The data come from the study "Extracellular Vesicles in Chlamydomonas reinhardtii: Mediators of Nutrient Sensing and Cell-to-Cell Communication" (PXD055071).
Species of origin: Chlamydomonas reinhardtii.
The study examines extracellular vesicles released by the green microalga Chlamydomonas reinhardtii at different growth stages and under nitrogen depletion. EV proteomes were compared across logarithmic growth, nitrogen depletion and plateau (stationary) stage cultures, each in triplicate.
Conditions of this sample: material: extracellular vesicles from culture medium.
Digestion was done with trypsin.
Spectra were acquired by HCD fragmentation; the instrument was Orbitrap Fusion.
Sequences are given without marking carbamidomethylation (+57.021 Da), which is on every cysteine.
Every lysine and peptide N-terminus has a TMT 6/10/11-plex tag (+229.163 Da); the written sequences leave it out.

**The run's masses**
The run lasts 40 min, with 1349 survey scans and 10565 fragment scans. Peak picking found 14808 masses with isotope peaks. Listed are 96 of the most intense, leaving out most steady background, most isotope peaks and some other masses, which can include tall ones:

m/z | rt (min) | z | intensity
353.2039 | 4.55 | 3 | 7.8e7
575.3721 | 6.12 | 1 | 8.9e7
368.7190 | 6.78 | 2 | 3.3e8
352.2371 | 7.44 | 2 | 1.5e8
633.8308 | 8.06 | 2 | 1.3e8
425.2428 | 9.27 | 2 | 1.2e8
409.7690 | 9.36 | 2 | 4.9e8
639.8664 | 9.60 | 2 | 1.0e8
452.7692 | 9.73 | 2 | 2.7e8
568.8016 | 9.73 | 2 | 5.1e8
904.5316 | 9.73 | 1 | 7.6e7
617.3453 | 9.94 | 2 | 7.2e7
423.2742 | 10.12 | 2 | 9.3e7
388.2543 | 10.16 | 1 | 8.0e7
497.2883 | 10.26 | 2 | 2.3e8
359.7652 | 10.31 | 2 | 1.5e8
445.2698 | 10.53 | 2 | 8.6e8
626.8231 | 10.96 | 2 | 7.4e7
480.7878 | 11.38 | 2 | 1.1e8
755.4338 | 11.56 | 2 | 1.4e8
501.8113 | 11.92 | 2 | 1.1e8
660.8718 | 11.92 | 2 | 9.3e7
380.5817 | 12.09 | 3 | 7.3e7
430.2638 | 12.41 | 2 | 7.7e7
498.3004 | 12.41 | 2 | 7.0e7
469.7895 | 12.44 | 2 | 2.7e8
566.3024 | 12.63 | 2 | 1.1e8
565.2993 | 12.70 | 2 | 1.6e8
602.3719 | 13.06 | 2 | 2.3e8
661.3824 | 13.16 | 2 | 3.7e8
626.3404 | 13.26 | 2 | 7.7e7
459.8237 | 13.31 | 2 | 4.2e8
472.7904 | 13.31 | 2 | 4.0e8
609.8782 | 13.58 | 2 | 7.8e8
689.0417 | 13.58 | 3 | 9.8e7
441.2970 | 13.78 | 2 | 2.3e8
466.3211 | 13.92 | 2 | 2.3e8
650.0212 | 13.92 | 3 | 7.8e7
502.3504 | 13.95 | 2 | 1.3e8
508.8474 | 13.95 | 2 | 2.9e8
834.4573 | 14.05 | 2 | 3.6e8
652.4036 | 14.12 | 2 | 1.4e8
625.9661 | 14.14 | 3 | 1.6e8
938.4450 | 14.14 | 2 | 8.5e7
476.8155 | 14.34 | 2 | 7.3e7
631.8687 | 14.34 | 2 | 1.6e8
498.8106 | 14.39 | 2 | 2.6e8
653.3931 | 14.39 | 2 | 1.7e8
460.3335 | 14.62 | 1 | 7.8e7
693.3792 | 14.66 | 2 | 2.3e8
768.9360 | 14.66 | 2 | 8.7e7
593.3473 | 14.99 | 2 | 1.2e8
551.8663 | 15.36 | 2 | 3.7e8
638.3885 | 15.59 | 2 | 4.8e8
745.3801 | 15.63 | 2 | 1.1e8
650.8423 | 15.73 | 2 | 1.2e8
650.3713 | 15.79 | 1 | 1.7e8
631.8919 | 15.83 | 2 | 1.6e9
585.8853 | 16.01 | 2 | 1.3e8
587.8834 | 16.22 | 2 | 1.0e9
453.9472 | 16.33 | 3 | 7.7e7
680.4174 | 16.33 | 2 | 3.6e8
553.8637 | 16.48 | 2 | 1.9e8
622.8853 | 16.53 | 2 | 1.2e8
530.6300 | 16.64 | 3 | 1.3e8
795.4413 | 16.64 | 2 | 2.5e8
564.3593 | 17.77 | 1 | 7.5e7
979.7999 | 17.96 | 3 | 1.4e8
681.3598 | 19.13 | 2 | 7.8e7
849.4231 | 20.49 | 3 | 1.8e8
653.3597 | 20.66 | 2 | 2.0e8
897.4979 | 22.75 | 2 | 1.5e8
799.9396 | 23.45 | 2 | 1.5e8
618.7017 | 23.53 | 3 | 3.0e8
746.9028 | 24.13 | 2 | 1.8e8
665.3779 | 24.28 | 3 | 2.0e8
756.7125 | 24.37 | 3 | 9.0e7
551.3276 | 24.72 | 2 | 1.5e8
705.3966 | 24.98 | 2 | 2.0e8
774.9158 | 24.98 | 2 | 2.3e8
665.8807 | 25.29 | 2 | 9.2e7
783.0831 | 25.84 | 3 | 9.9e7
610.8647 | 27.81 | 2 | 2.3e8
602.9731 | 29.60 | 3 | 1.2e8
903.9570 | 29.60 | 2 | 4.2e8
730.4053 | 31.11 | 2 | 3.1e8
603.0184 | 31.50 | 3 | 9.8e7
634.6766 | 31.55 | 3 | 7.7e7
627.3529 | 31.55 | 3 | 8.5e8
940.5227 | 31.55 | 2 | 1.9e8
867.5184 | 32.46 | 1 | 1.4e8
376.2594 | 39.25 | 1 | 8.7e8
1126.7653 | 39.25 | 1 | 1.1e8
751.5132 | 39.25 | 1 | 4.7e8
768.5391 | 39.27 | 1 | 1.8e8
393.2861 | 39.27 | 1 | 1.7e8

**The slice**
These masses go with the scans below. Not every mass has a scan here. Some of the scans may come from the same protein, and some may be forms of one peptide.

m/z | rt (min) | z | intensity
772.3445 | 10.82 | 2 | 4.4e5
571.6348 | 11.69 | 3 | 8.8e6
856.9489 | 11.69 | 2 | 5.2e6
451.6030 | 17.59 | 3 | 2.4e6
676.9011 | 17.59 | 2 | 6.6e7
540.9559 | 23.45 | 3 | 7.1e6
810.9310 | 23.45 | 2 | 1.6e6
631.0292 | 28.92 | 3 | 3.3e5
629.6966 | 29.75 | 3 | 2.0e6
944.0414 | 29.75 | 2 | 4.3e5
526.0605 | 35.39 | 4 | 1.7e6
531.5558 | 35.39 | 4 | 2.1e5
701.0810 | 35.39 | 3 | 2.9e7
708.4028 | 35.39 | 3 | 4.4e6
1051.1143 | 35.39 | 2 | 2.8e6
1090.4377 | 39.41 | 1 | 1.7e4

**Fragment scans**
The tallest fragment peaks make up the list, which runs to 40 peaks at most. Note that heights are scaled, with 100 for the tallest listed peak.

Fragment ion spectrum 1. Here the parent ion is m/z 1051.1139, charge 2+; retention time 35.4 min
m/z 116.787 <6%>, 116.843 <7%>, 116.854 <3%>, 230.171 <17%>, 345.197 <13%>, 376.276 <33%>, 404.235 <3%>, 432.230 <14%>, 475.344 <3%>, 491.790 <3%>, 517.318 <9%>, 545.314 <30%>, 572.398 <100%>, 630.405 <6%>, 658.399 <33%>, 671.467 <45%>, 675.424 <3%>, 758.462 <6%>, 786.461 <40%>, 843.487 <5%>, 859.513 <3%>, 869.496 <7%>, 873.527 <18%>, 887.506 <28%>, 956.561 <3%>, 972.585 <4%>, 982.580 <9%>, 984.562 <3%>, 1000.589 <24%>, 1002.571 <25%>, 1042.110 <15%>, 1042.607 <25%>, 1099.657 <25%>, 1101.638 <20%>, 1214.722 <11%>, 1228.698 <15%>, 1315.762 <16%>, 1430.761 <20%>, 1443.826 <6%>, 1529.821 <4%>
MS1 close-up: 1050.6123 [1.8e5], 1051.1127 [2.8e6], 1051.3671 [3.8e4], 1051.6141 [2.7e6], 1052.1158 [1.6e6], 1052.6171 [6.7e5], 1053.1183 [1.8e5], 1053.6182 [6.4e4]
Interpreted peaks:
230.171 → tag ion
345.197 → b1
376.276 → y1
404.235 → a2
432.230 → b2
475.344 → y2
517.318 → a3
545.314 → b3
572.398 → y3
630.405 → a4
658.399 → b4
671.467 → y4
758.462 → a5
786.461 → b5
859.513 → a6
869.496 → b6-18
873.527 → y6
887.506 → b6
982.580 → b7-18
984.562 → y7-18
1000.589 → b7
1002.571 → y7
1042.110 → precursor-18^2+
1042.607 → precursor-17^2+
1099.657 → b8
1101.638 → y8
1214.722 → y9
1228.698 → b9
1315.762 → y10
1430.761 → b11
1443.826 → y11
1529.821 → b12
Assignment: DSLLQTLVESDVPVK
Estimated confidence: 0.99
Runners-up: none
From: Ion transport domain-containing protein (CHLRE_10g434600v5, A0A2K3DA34)

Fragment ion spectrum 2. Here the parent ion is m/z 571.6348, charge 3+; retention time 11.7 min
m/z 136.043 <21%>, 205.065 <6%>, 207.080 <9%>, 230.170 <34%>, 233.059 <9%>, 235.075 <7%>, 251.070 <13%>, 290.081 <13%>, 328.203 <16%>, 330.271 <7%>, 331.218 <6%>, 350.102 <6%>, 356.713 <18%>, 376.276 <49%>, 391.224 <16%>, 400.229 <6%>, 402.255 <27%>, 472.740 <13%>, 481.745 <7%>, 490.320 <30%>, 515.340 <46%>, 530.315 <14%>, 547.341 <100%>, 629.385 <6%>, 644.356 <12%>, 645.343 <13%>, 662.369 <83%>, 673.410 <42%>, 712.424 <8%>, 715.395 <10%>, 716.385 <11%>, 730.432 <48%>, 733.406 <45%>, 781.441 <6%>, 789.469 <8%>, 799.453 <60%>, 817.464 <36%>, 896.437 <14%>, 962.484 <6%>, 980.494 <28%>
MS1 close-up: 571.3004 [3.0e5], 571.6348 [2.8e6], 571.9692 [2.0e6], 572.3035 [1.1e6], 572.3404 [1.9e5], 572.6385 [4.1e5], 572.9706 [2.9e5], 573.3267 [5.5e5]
Interpreted peaks:
207.080 → int M[+31.9898]A-28
230.170 → tag ion
233.059 → int SM[+31.9898]-18
235.075 → int M[+31.9898]A
251.070 → int SM[+31.9898]
331.218 → b1
350.102 → int M[+31.9898]AD
376.276 → y1
402.255 → b2
490.320 → y2
515.340 → b3
530.315 → y3-17
547.341 → y3
644.356 → y4-18
645.343 → y4-17
662.369 → y4
673.410 → b5
712.424 → b6-18
715.395 → y5-18
716.385 → y5-17
730.432 → b6
733.406 → y5
789.469 → a7
799.453 → b7-18
817.464 → b7
896.437 → y6
962.484 → b8-18
980.494 → b8
Assignment: TALGTGSM[+31.9898]ADGNK
Estimated confidence: 0.90
Runners-up: none
From: Ion transport domain-containing protein (CHLRE_10g434600v5, A0A2K3DA34)

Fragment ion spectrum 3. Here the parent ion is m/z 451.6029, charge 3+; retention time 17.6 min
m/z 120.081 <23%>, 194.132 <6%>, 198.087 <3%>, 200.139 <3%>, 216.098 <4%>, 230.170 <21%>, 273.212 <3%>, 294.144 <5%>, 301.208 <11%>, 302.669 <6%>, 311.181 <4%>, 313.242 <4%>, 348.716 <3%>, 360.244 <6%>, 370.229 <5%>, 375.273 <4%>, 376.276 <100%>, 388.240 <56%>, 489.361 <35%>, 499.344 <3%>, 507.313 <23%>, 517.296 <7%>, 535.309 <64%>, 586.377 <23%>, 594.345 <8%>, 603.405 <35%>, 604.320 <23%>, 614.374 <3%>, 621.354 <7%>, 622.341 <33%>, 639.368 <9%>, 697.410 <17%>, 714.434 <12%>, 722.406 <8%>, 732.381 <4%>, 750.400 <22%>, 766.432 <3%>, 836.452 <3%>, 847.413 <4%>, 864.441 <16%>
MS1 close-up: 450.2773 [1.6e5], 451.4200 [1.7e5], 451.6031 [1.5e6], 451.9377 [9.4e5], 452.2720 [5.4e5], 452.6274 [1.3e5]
Interpreted peaks:
120.081 → F immonium
198.087 → int SQ-18
216.098 → int SQ
230.170 → tag ion
273.212 → a1
301.208 → b1
360.244 → a2
370.229 → b2-18
376.276 → y1
388.240 → b2
489.361 → y2
507.313 → a3
517.296 → b3-18
535.309 → b3
586.377 → y3-17
594.345 → a4
603.405 → y3
622.341 → b4
714.434 → y4-17
722.406 → a5
750.400 → b5
836.452 → a6
847.413 → b6-17
864.441 → b6
Assignment: ASFSQNLK
Estimated confidence: 0.99
Runners-up: none
From: Ion transport domain-containing protein (CHLRE_10g434600v5, A0A2K3DA34)

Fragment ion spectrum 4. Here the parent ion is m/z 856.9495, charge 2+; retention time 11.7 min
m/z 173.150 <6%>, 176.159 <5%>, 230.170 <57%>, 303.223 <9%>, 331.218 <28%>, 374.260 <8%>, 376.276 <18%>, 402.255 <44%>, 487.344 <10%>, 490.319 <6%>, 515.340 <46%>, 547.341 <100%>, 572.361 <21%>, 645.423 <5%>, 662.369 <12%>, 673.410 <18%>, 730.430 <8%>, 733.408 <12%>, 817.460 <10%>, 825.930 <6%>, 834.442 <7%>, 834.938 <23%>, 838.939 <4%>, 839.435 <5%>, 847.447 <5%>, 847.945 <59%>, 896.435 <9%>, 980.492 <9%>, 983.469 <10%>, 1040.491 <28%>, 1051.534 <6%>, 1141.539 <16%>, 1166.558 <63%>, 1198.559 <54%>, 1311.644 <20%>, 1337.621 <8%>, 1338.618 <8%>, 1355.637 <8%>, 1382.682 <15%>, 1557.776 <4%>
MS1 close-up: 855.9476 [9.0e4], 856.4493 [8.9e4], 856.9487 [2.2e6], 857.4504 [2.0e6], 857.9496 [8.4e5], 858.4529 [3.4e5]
Same neutral mass as scan 2, at another charge and at about the same time. Shared peaks include that scan's b7, b8, y1, y2, y3, y4, y5 and y6.
Interpreted peaks:
230.170 → tag ion
303.223 → a1
331.218 → b1
374.260 → a2
376.276 → y1
402.255 → b2
487.344 → a3
490.319 → y2
515.340 → b3
547.341 → y3
572.361 → b4
662.369 → y4
673.410 → b5
730.430 → b6
733.408 → y5
817.460 → b7
847.945 → precursor-18^2+
896.435 → y6
980.492 → b8
983.469 → y7
1040.491 → y8
1051.534 → b9
1141.539 → y9
1166.558 → b10
1198.559 → y10
1311.644 → y11
1337.621 → b12
1338.618 → b12 M+1
1382.682 → y12
Assignment: TALGTGSM[+31.9898]ADGNK
Estimated confidence: 0.90
Runners-up: none
From: Ion transport domain-containing protein (CHLRE_10g434600v5, A0A2K3DA34)

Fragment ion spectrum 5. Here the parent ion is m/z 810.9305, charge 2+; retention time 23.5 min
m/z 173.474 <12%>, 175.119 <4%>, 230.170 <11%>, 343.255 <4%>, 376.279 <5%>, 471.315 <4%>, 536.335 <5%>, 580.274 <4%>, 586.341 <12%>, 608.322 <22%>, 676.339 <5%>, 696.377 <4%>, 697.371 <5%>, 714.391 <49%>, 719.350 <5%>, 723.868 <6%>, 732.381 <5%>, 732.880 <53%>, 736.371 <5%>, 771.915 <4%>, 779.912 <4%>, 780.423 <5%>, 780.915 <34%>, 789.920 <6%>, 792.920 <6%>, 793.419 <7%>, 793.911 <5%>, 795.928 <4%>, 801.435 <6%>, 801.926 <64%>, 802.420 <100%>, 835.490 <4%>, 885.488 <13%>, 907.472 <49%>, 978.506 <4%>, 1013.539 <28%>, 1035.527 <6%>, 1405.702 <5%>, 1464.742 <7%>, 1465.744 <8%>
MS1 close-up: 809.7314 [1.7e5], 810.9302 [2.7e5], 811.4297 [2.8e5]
Interpreted peaks:
175.119 → y1
230.170 → tag ion
343.255 → b1
471.315 → b2
608.322 → b3
696.377 → y7-18
714.391 → y7
801.926 → precursor-18^2+
802.420 → precursor-17^2+
907.472 → b6
1013.539 → y10
1035.527 → b7
Assignment: LQDALDQGLSGPR plus a sodium ion in place of a proton (+21.982 Da), site not determined
Estimated confidence: 0.90
Runners-up: none
From: Ion transport domain-containing protein (CHLRE_10g434600v5, A0A2K3DA34)

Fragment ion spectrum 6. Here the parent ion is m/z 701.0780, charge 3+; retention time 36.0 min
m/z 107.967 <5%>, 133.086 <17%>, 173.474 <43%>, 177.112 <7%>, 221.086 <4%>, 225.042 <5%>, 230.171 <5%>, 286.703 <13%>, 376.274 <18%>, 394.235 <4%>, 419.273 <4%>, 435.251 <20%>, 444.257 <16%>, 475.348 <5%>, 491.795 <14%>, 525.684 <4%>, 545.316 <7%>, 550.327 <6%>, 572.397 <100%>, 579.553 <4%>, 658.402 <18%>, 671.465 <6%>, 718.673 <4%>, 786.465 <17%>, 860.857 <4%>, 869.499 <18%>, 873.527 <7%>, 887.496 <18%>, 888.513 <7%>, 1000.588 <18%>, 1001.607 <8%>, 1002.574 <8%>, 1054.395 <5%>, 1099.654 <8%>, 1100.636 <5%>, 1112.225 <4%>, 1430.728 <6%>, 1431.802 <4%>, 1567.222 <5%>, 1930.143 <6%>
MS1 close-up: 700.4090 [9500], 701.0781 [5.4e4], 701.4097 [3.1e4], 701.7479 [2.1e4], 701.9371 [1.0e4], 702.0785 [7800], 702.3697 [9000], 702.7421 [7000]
Same neutral mass as scan 1, in a different charge state. Shared peaks include that scan's b7, b8, y1, y2, y3, y4, y6 and y7.
Interpreted peaks:
230.171 → tag ion
286.703 → y3^2+
376.274 → y1
475.348 → y2
545.316 → b3
572.397 → y3
658.402 → b4
671.465 → y4
786.465 → b5
869.499 → b6-18
873.527 → y6
887.496 → b6
1000.588 → b7
1002.574 → y7
1099.654 → b8
Assignment: DSLLQTLVESDVPVK
Estimated confidence: 0.99
Runners-up: none
From: Ion transport domain-containing protein (CHLRE_10g434600v5, A0A2K3DA34)

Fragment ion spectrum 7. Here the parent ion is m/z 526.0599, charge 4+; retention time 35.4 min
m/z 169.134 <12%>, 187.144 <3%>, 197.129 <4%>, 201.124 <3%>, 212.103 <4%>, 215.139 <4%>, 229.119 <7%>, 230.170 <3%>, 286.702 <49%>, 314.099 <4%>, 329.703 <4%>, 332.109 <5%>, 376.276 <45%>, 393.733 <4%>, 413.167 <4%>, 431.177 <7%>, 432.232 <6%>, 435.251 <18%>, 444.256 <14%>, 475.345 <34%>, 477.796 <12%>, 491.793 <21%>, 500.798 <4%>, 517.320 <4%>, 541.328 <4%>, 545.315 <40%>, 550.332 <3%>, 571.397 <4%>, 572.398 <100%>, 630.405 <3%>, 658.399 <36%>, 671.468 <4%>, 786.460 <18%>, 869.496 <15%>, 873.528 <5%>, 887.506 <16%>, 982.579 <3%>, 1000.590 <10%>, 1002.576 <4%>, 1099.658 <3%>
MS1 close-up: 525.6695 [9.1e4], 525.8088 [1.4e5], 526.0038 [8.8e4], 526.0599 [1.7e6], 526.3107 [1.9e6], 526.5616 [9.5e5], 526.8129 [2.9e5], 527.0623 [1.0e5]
The same neutral mass as scan 6, at another charge. The peaks in common include scan 6's b8, y1, y2, y3, y3^2+, y4, y6 and y7.
Interpreted peaks:
169.134 → int VP-28
187.144 → int TL-28
197.129 → int VP
201.124 → int SL
215.139 → int TL
229.119 → int VE
230.170 → tag ion
286.702 → y3^2+
314.099 → int ESD-18
332.109 → int ESD
376.276 → y1
431.177 → int VESD
432.232 → b2
475.345 → y2
517.320 → a3
545.315 → b3
572.398 → y3
630.405 → a4
658.399 → b4
671.468 → y4
786.460 → b5
869.496 → b6-18
873.528 → y6
887.506 → b6
982.579 → b7-18
1000.590 → b7
1002.576 → y7
1099.658 → b8
Assignment: DSLLQTLVESDVPVK
Estimated confidence: 0.99
Runners-up: none
From: Ion transport domain-containing protein (CHLRE_10g434600v5, A0A2K3DA34)

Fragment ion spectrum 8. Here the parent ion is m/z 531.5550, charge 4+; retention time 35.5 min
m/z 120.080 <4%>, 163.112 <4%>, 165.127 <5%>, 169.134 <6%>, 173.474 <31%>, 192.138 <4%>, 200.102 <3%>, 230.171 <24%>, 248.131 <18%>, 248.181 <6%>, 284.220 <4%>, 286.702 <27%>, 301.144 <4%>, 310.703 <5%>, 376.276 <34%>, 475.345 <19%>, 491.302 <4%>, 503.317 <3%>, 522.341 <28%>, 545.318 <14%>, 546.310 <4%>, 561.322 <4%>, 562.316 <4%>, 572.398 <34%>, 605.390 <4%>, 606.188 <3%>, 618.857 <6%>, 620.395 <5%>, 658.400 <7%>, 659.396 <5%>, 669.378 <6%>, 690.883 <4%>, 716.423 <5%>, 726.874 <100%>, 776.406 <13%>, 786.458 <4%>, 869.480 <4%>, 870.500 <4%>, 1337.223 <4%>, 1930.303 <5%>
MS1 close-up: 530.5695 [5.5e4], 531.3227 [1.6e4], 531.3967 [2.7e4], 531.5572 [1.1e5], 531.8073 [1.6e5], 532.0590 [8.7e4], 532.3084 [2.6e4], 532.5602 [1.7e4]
Relative to scan 1, the neutral mass is about 21.98 Da heavier. The peaks in common include that scan's b3, b4, b5, y1, y2 and y3.
Interpreted peaks:
230.171 → tag ion
286.702 → y3^2+
376.276 → y1
475.345 → y2
545.318 → b3
562.316 → y8^2+
572.398 → y3
618.857 → y9^2+
658.400 → b4
669.378 → y10^2+
786.458 → b5
Assignment: DSLLQTLVESDVPVK and a sodium ion in place of a proton (+21.982 Da), position not fixed by the fragments
Estimated confidence: 0.90
Runners-up: none
From: Ion transport domain-containing protein (CHLRE_10g434600v5, A0A2K3DA34)

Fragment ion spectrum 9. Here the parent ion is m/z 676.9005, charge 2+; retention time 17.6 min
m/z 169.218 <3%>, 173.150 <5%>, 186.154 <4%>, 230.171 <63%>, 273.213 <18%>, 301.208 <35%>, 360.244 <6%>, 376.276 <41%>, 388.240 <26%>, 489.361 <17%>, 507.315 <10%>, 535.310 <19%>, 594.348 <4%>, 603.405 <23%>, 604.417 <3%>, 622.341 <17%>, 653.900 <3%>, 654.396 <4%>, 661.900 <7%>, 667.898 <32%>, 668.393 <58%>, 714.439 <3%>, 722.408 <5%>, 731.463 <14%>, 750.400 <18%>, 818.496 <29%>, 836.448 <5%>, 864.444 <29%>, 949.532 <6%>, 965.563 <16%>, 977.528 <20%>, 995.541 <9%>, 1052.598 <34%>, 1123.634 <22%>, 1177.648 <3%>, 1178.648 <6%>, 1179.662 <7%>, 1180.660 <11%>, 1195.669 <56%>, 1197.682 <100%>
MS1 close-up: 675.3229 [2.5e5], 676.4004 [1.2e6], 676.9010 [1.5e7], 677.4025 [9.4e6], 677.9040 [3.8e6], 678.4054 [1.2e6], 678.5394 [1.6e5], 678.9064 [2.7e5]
The same neutral mass as scan 3, at another charge and at about the same time. Recurring here: that scan's b2, b3, b4, b5, b6, y1, y2 and y3.
Interpreted peaks:
230.171 → tag ion
273.213 → a1
301.208 → b1
360.244 → a2
376.276 → y1
388.240 → b2
489.361 → y2
507.315 → a3
535.310 → b3
594.348 → a4
603.405 → y3
622.341 → b4
667.898 → precursor-18^2+
668.393 → precursor-17^2+
714.439 → y4-17
722.408 → a5
731.463 → y4
750.400 → b5
818.496 → y5
836.448 → a6
864.444 → b6
949.532 → a7
965.563 → y6
977.528 → b7
1052.598 → y7
Assignment: ASFSQNLK
Estimated confidence: 0.99
Runners-up: none
From: Ion transport domain-containing protein (CHLRE_10g434600v5, A0A2K3DA34)

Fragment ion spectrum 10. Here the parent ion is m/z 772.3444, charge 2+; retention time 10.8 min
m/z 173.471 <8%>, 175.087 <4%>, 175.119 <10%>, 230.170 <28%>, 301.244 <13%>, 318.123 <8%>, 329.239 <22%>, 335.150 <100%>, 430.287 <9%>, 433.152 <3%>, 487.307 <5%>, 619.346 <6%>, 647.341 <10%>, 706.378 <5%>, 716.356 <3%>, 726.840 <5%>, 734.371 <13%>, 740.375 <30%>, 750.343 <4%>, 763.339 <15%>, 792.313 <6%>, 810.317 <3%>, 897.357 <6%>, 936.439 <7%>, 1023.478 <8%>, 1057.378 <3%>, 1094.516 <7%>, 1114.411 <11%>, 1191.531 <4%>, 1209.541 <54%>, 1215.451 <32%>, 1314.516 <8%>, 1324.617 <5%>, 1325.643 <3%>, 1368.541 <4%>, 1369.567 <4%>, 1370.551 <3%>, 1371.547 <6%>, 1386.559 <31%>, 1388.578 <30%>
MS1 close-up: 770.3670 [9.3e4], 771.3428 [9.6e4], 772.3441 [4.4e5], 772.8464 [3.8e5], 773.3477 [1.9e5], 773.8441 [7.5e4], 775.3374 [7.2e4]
Interpreted peaks:
175.119 → y1
230.170 → tag ion
301.244 → a1
318.123 → y2-17
329.239 → b1
335.150 → y2
430.287 → b2
433.152 → y3-17
487.307 → b3
619.346 → a4
647.341 → b4
706.378 → a5
716.356 → b5-18
734.371 → b5
763.339 → precursor-18^2+
792.313 → y6-18
810.317 → y6
897.357 → y7
936.439 → b6
1023.478 → b7
1057.378 → y8
1094.516 → b8
1114.411 → y9
1191.531 → b9-18
1209.541 → b9
1215.451 → y10
1369.567 → b10
Assignment: VTGCSW[+15.9949]SADCR
Estimated confidence: 0.90
Runners-up: none
From: Ion transport domain-containing protein (CHLRE_10g434600v5, A0A2K3DA34)

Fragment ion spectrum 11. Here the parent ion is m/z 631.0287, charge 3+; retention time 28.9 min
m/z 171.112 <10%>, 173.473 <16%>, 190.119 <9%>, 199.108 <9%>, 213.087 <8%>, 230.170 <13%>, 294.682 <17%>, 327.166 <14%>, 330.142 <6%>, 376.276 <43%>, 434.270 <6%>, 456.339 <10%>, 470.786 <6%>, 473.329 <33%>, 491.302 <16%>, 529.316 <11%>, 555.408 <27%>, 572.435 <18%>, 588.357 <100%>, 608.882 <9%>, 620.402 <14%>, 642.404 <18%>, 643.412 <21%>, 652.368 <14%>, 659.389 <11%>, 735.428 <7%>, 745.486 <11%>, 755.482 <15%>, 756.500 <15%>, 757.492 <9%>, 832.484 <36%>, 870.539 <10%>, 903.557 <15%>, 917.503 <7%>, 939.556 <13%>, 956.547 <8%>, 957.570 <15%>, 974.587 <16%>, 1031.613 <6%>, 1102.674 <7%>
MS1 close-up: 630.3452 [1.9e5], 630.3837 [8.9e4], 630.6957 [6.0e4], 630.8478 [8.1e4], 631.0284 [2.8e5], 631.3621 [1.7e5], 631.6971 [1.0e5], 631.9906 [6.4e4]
Interpreted peaks:
213.087 → int PD
230.170 → tag ion
294.682 → y3^2+
330.142 → int AGSN
376.276 → y1
456.339 → b2
491.302 → y2
555.408 → b3
588.357 → y3
659.389 → y4
745.486 → b4
903.557 → b6
917.503 → y7
974.587 → b7
1031.613 → b8
Assignment: LLVW[+3.9949]SAAGSNAPDK
Estimated confidence: 0.90
Runners-up: none
From: Ion transport domain-containing protein (CHLRE_10g434600v5, A0A2K3DA34)

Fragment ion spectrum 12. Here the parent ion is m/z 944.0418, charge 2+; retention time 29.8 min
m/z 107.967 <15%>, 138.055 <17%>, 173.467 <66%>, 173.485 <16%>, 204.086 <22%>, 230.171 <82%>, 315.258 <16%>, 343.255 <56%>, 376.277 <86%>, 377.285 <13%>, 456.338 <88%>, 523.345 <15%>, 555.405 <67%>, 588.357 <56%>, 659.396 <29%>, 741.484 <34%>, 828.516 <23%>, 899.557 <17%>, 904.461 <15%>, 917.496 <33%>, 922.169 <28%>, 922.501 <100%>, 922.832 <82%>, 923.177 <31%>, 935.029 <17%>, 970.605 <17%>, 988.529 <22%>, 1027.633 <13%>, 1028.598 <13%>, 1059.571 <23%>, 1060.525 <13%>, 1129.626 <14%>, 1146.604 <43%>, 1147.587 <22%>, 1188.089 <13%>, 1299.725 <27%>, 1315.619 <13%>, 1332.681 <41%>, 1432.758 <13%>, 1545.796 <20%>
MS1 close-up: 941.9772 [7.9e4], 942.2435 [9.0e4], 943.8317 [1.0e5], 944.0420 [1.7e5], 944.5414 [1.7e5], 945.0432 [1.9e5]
Against scan 11, this peptide measures about 4.00 Da lighter. Shared peaks include that scan's b2, b3, y1, y3, y4 and y7. Moved by the same mass: scan 11's b4 to 741.484, b6 to 899.557, b7 to 970.605, b8 to 1027.633.
Interpreted peaks:
230.171 → tag ion
315.258 → a1
343.255 → b1
376.277 → y1
456.338 → b2
555.405 → b3
588.357 → y3
659.396 → y4
741.484 → b4
828.516 → b5
899.557 → b6
917.496 → y7
935.029 → precursor-18^2+
970.605 → b7
988.529 → y8
1027.633 → b8
1059.571 → y9
1146.604 → y10
1299.725 → b11
1332.681 → y11
Assignment: LLVWSAAGSNAPDK
Estimated confidence: 0.99
Runners-up: none
From: Ion transport domain-containing protein (CHLRE_10g434600v5, A0A2K3DA34)

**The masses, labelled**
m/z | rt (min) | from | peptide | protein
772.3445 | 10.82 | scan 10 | VTGCSW[+15.9949]SADCR | Ion transport domain-containing protein (A0A2K3DA34)
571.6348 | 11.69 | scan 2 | TALGTGSM[+31.9898]ADGNK | Ion transport domain-containing protein (A0A2K3DA34)
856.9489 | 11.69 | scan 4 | TALGTGSM[+31.9898]ADGNK | Ion transport domain-containing protein (A0A2K3DA34)
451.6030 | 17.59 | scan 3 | ASFSQNLK | Ion transport domain-containing protein (A0A2K3DA34)
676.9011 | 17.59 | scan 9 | ASFSQNLK | Ion transport domain-containing protein (A0A2K3DA34)
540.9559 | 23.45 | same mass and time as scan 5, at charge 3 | LQDALDQGLSGPR with a sodium ion in place of a proton (+21.982 Da); the site is not settled | Ion transport domain-containing protein (A0A2K3DA34)
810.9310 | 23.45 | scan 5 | LQDALDQGLSGPR and a sodium ion in place of a proton (+21.982 Da), position not fixed by the fragments | Ion transport domain-containing protein (A0A2K3DA34)
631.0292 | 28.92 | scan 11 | LLVW[+3.9949]SAAGSNAPDK | Ion transport domain-containing protein (A0A2K3DA34)
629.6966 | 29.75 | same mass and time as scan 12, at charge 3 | LLVWSAAGSNAPDK | Ion transport domain-containing protein (A0A2K3DA34)
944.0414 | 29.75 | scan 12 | LLVWSAAGSNAPDK | Ion transport domain-containing protein (A0A2K3DA34)
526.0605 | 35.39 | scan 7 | DSLLQTLVESDVPVK | Ion transport domain-containing protein (A0A2K3DA34)
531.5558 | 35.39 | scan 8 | DSLLQTLVESDVPVK and a sodium ion in place of a proton (+21.982 Da), position not fixed by the fragments | Ion transport domain-containing protein (A0A2K3DA34)
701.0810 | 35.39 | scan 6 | DSLLQTLVESDVPVK | Ion transport domain-containing protein (A0A2K3DA34)
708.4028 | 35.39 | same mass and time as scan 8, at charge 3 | DSLLQTLVESDVPVK + a sodium ion in place of a proton (+21.982 Da) (site open) | Ion transport domain-containing protein (A0A2K3DA34)
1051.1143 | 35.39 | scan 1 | DSLLQTLVESDVPVK | Ion transport domain-containing protein (A0A2K3DA34)
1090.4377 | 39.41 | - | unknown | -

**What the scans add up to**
- Scans 1, 2, 3, 4, 5, 6, 7, 8, 9, 10, 11 and 12: 6 peptides of Ion transport domain-containing protein (CHLRE_10g434600v5, A0A2K3DA34). These scans cover residues 716-729, 951-961, 1150-1162, 1203-1210, 1359-1373 and 1713-1725 of its 1857 residues.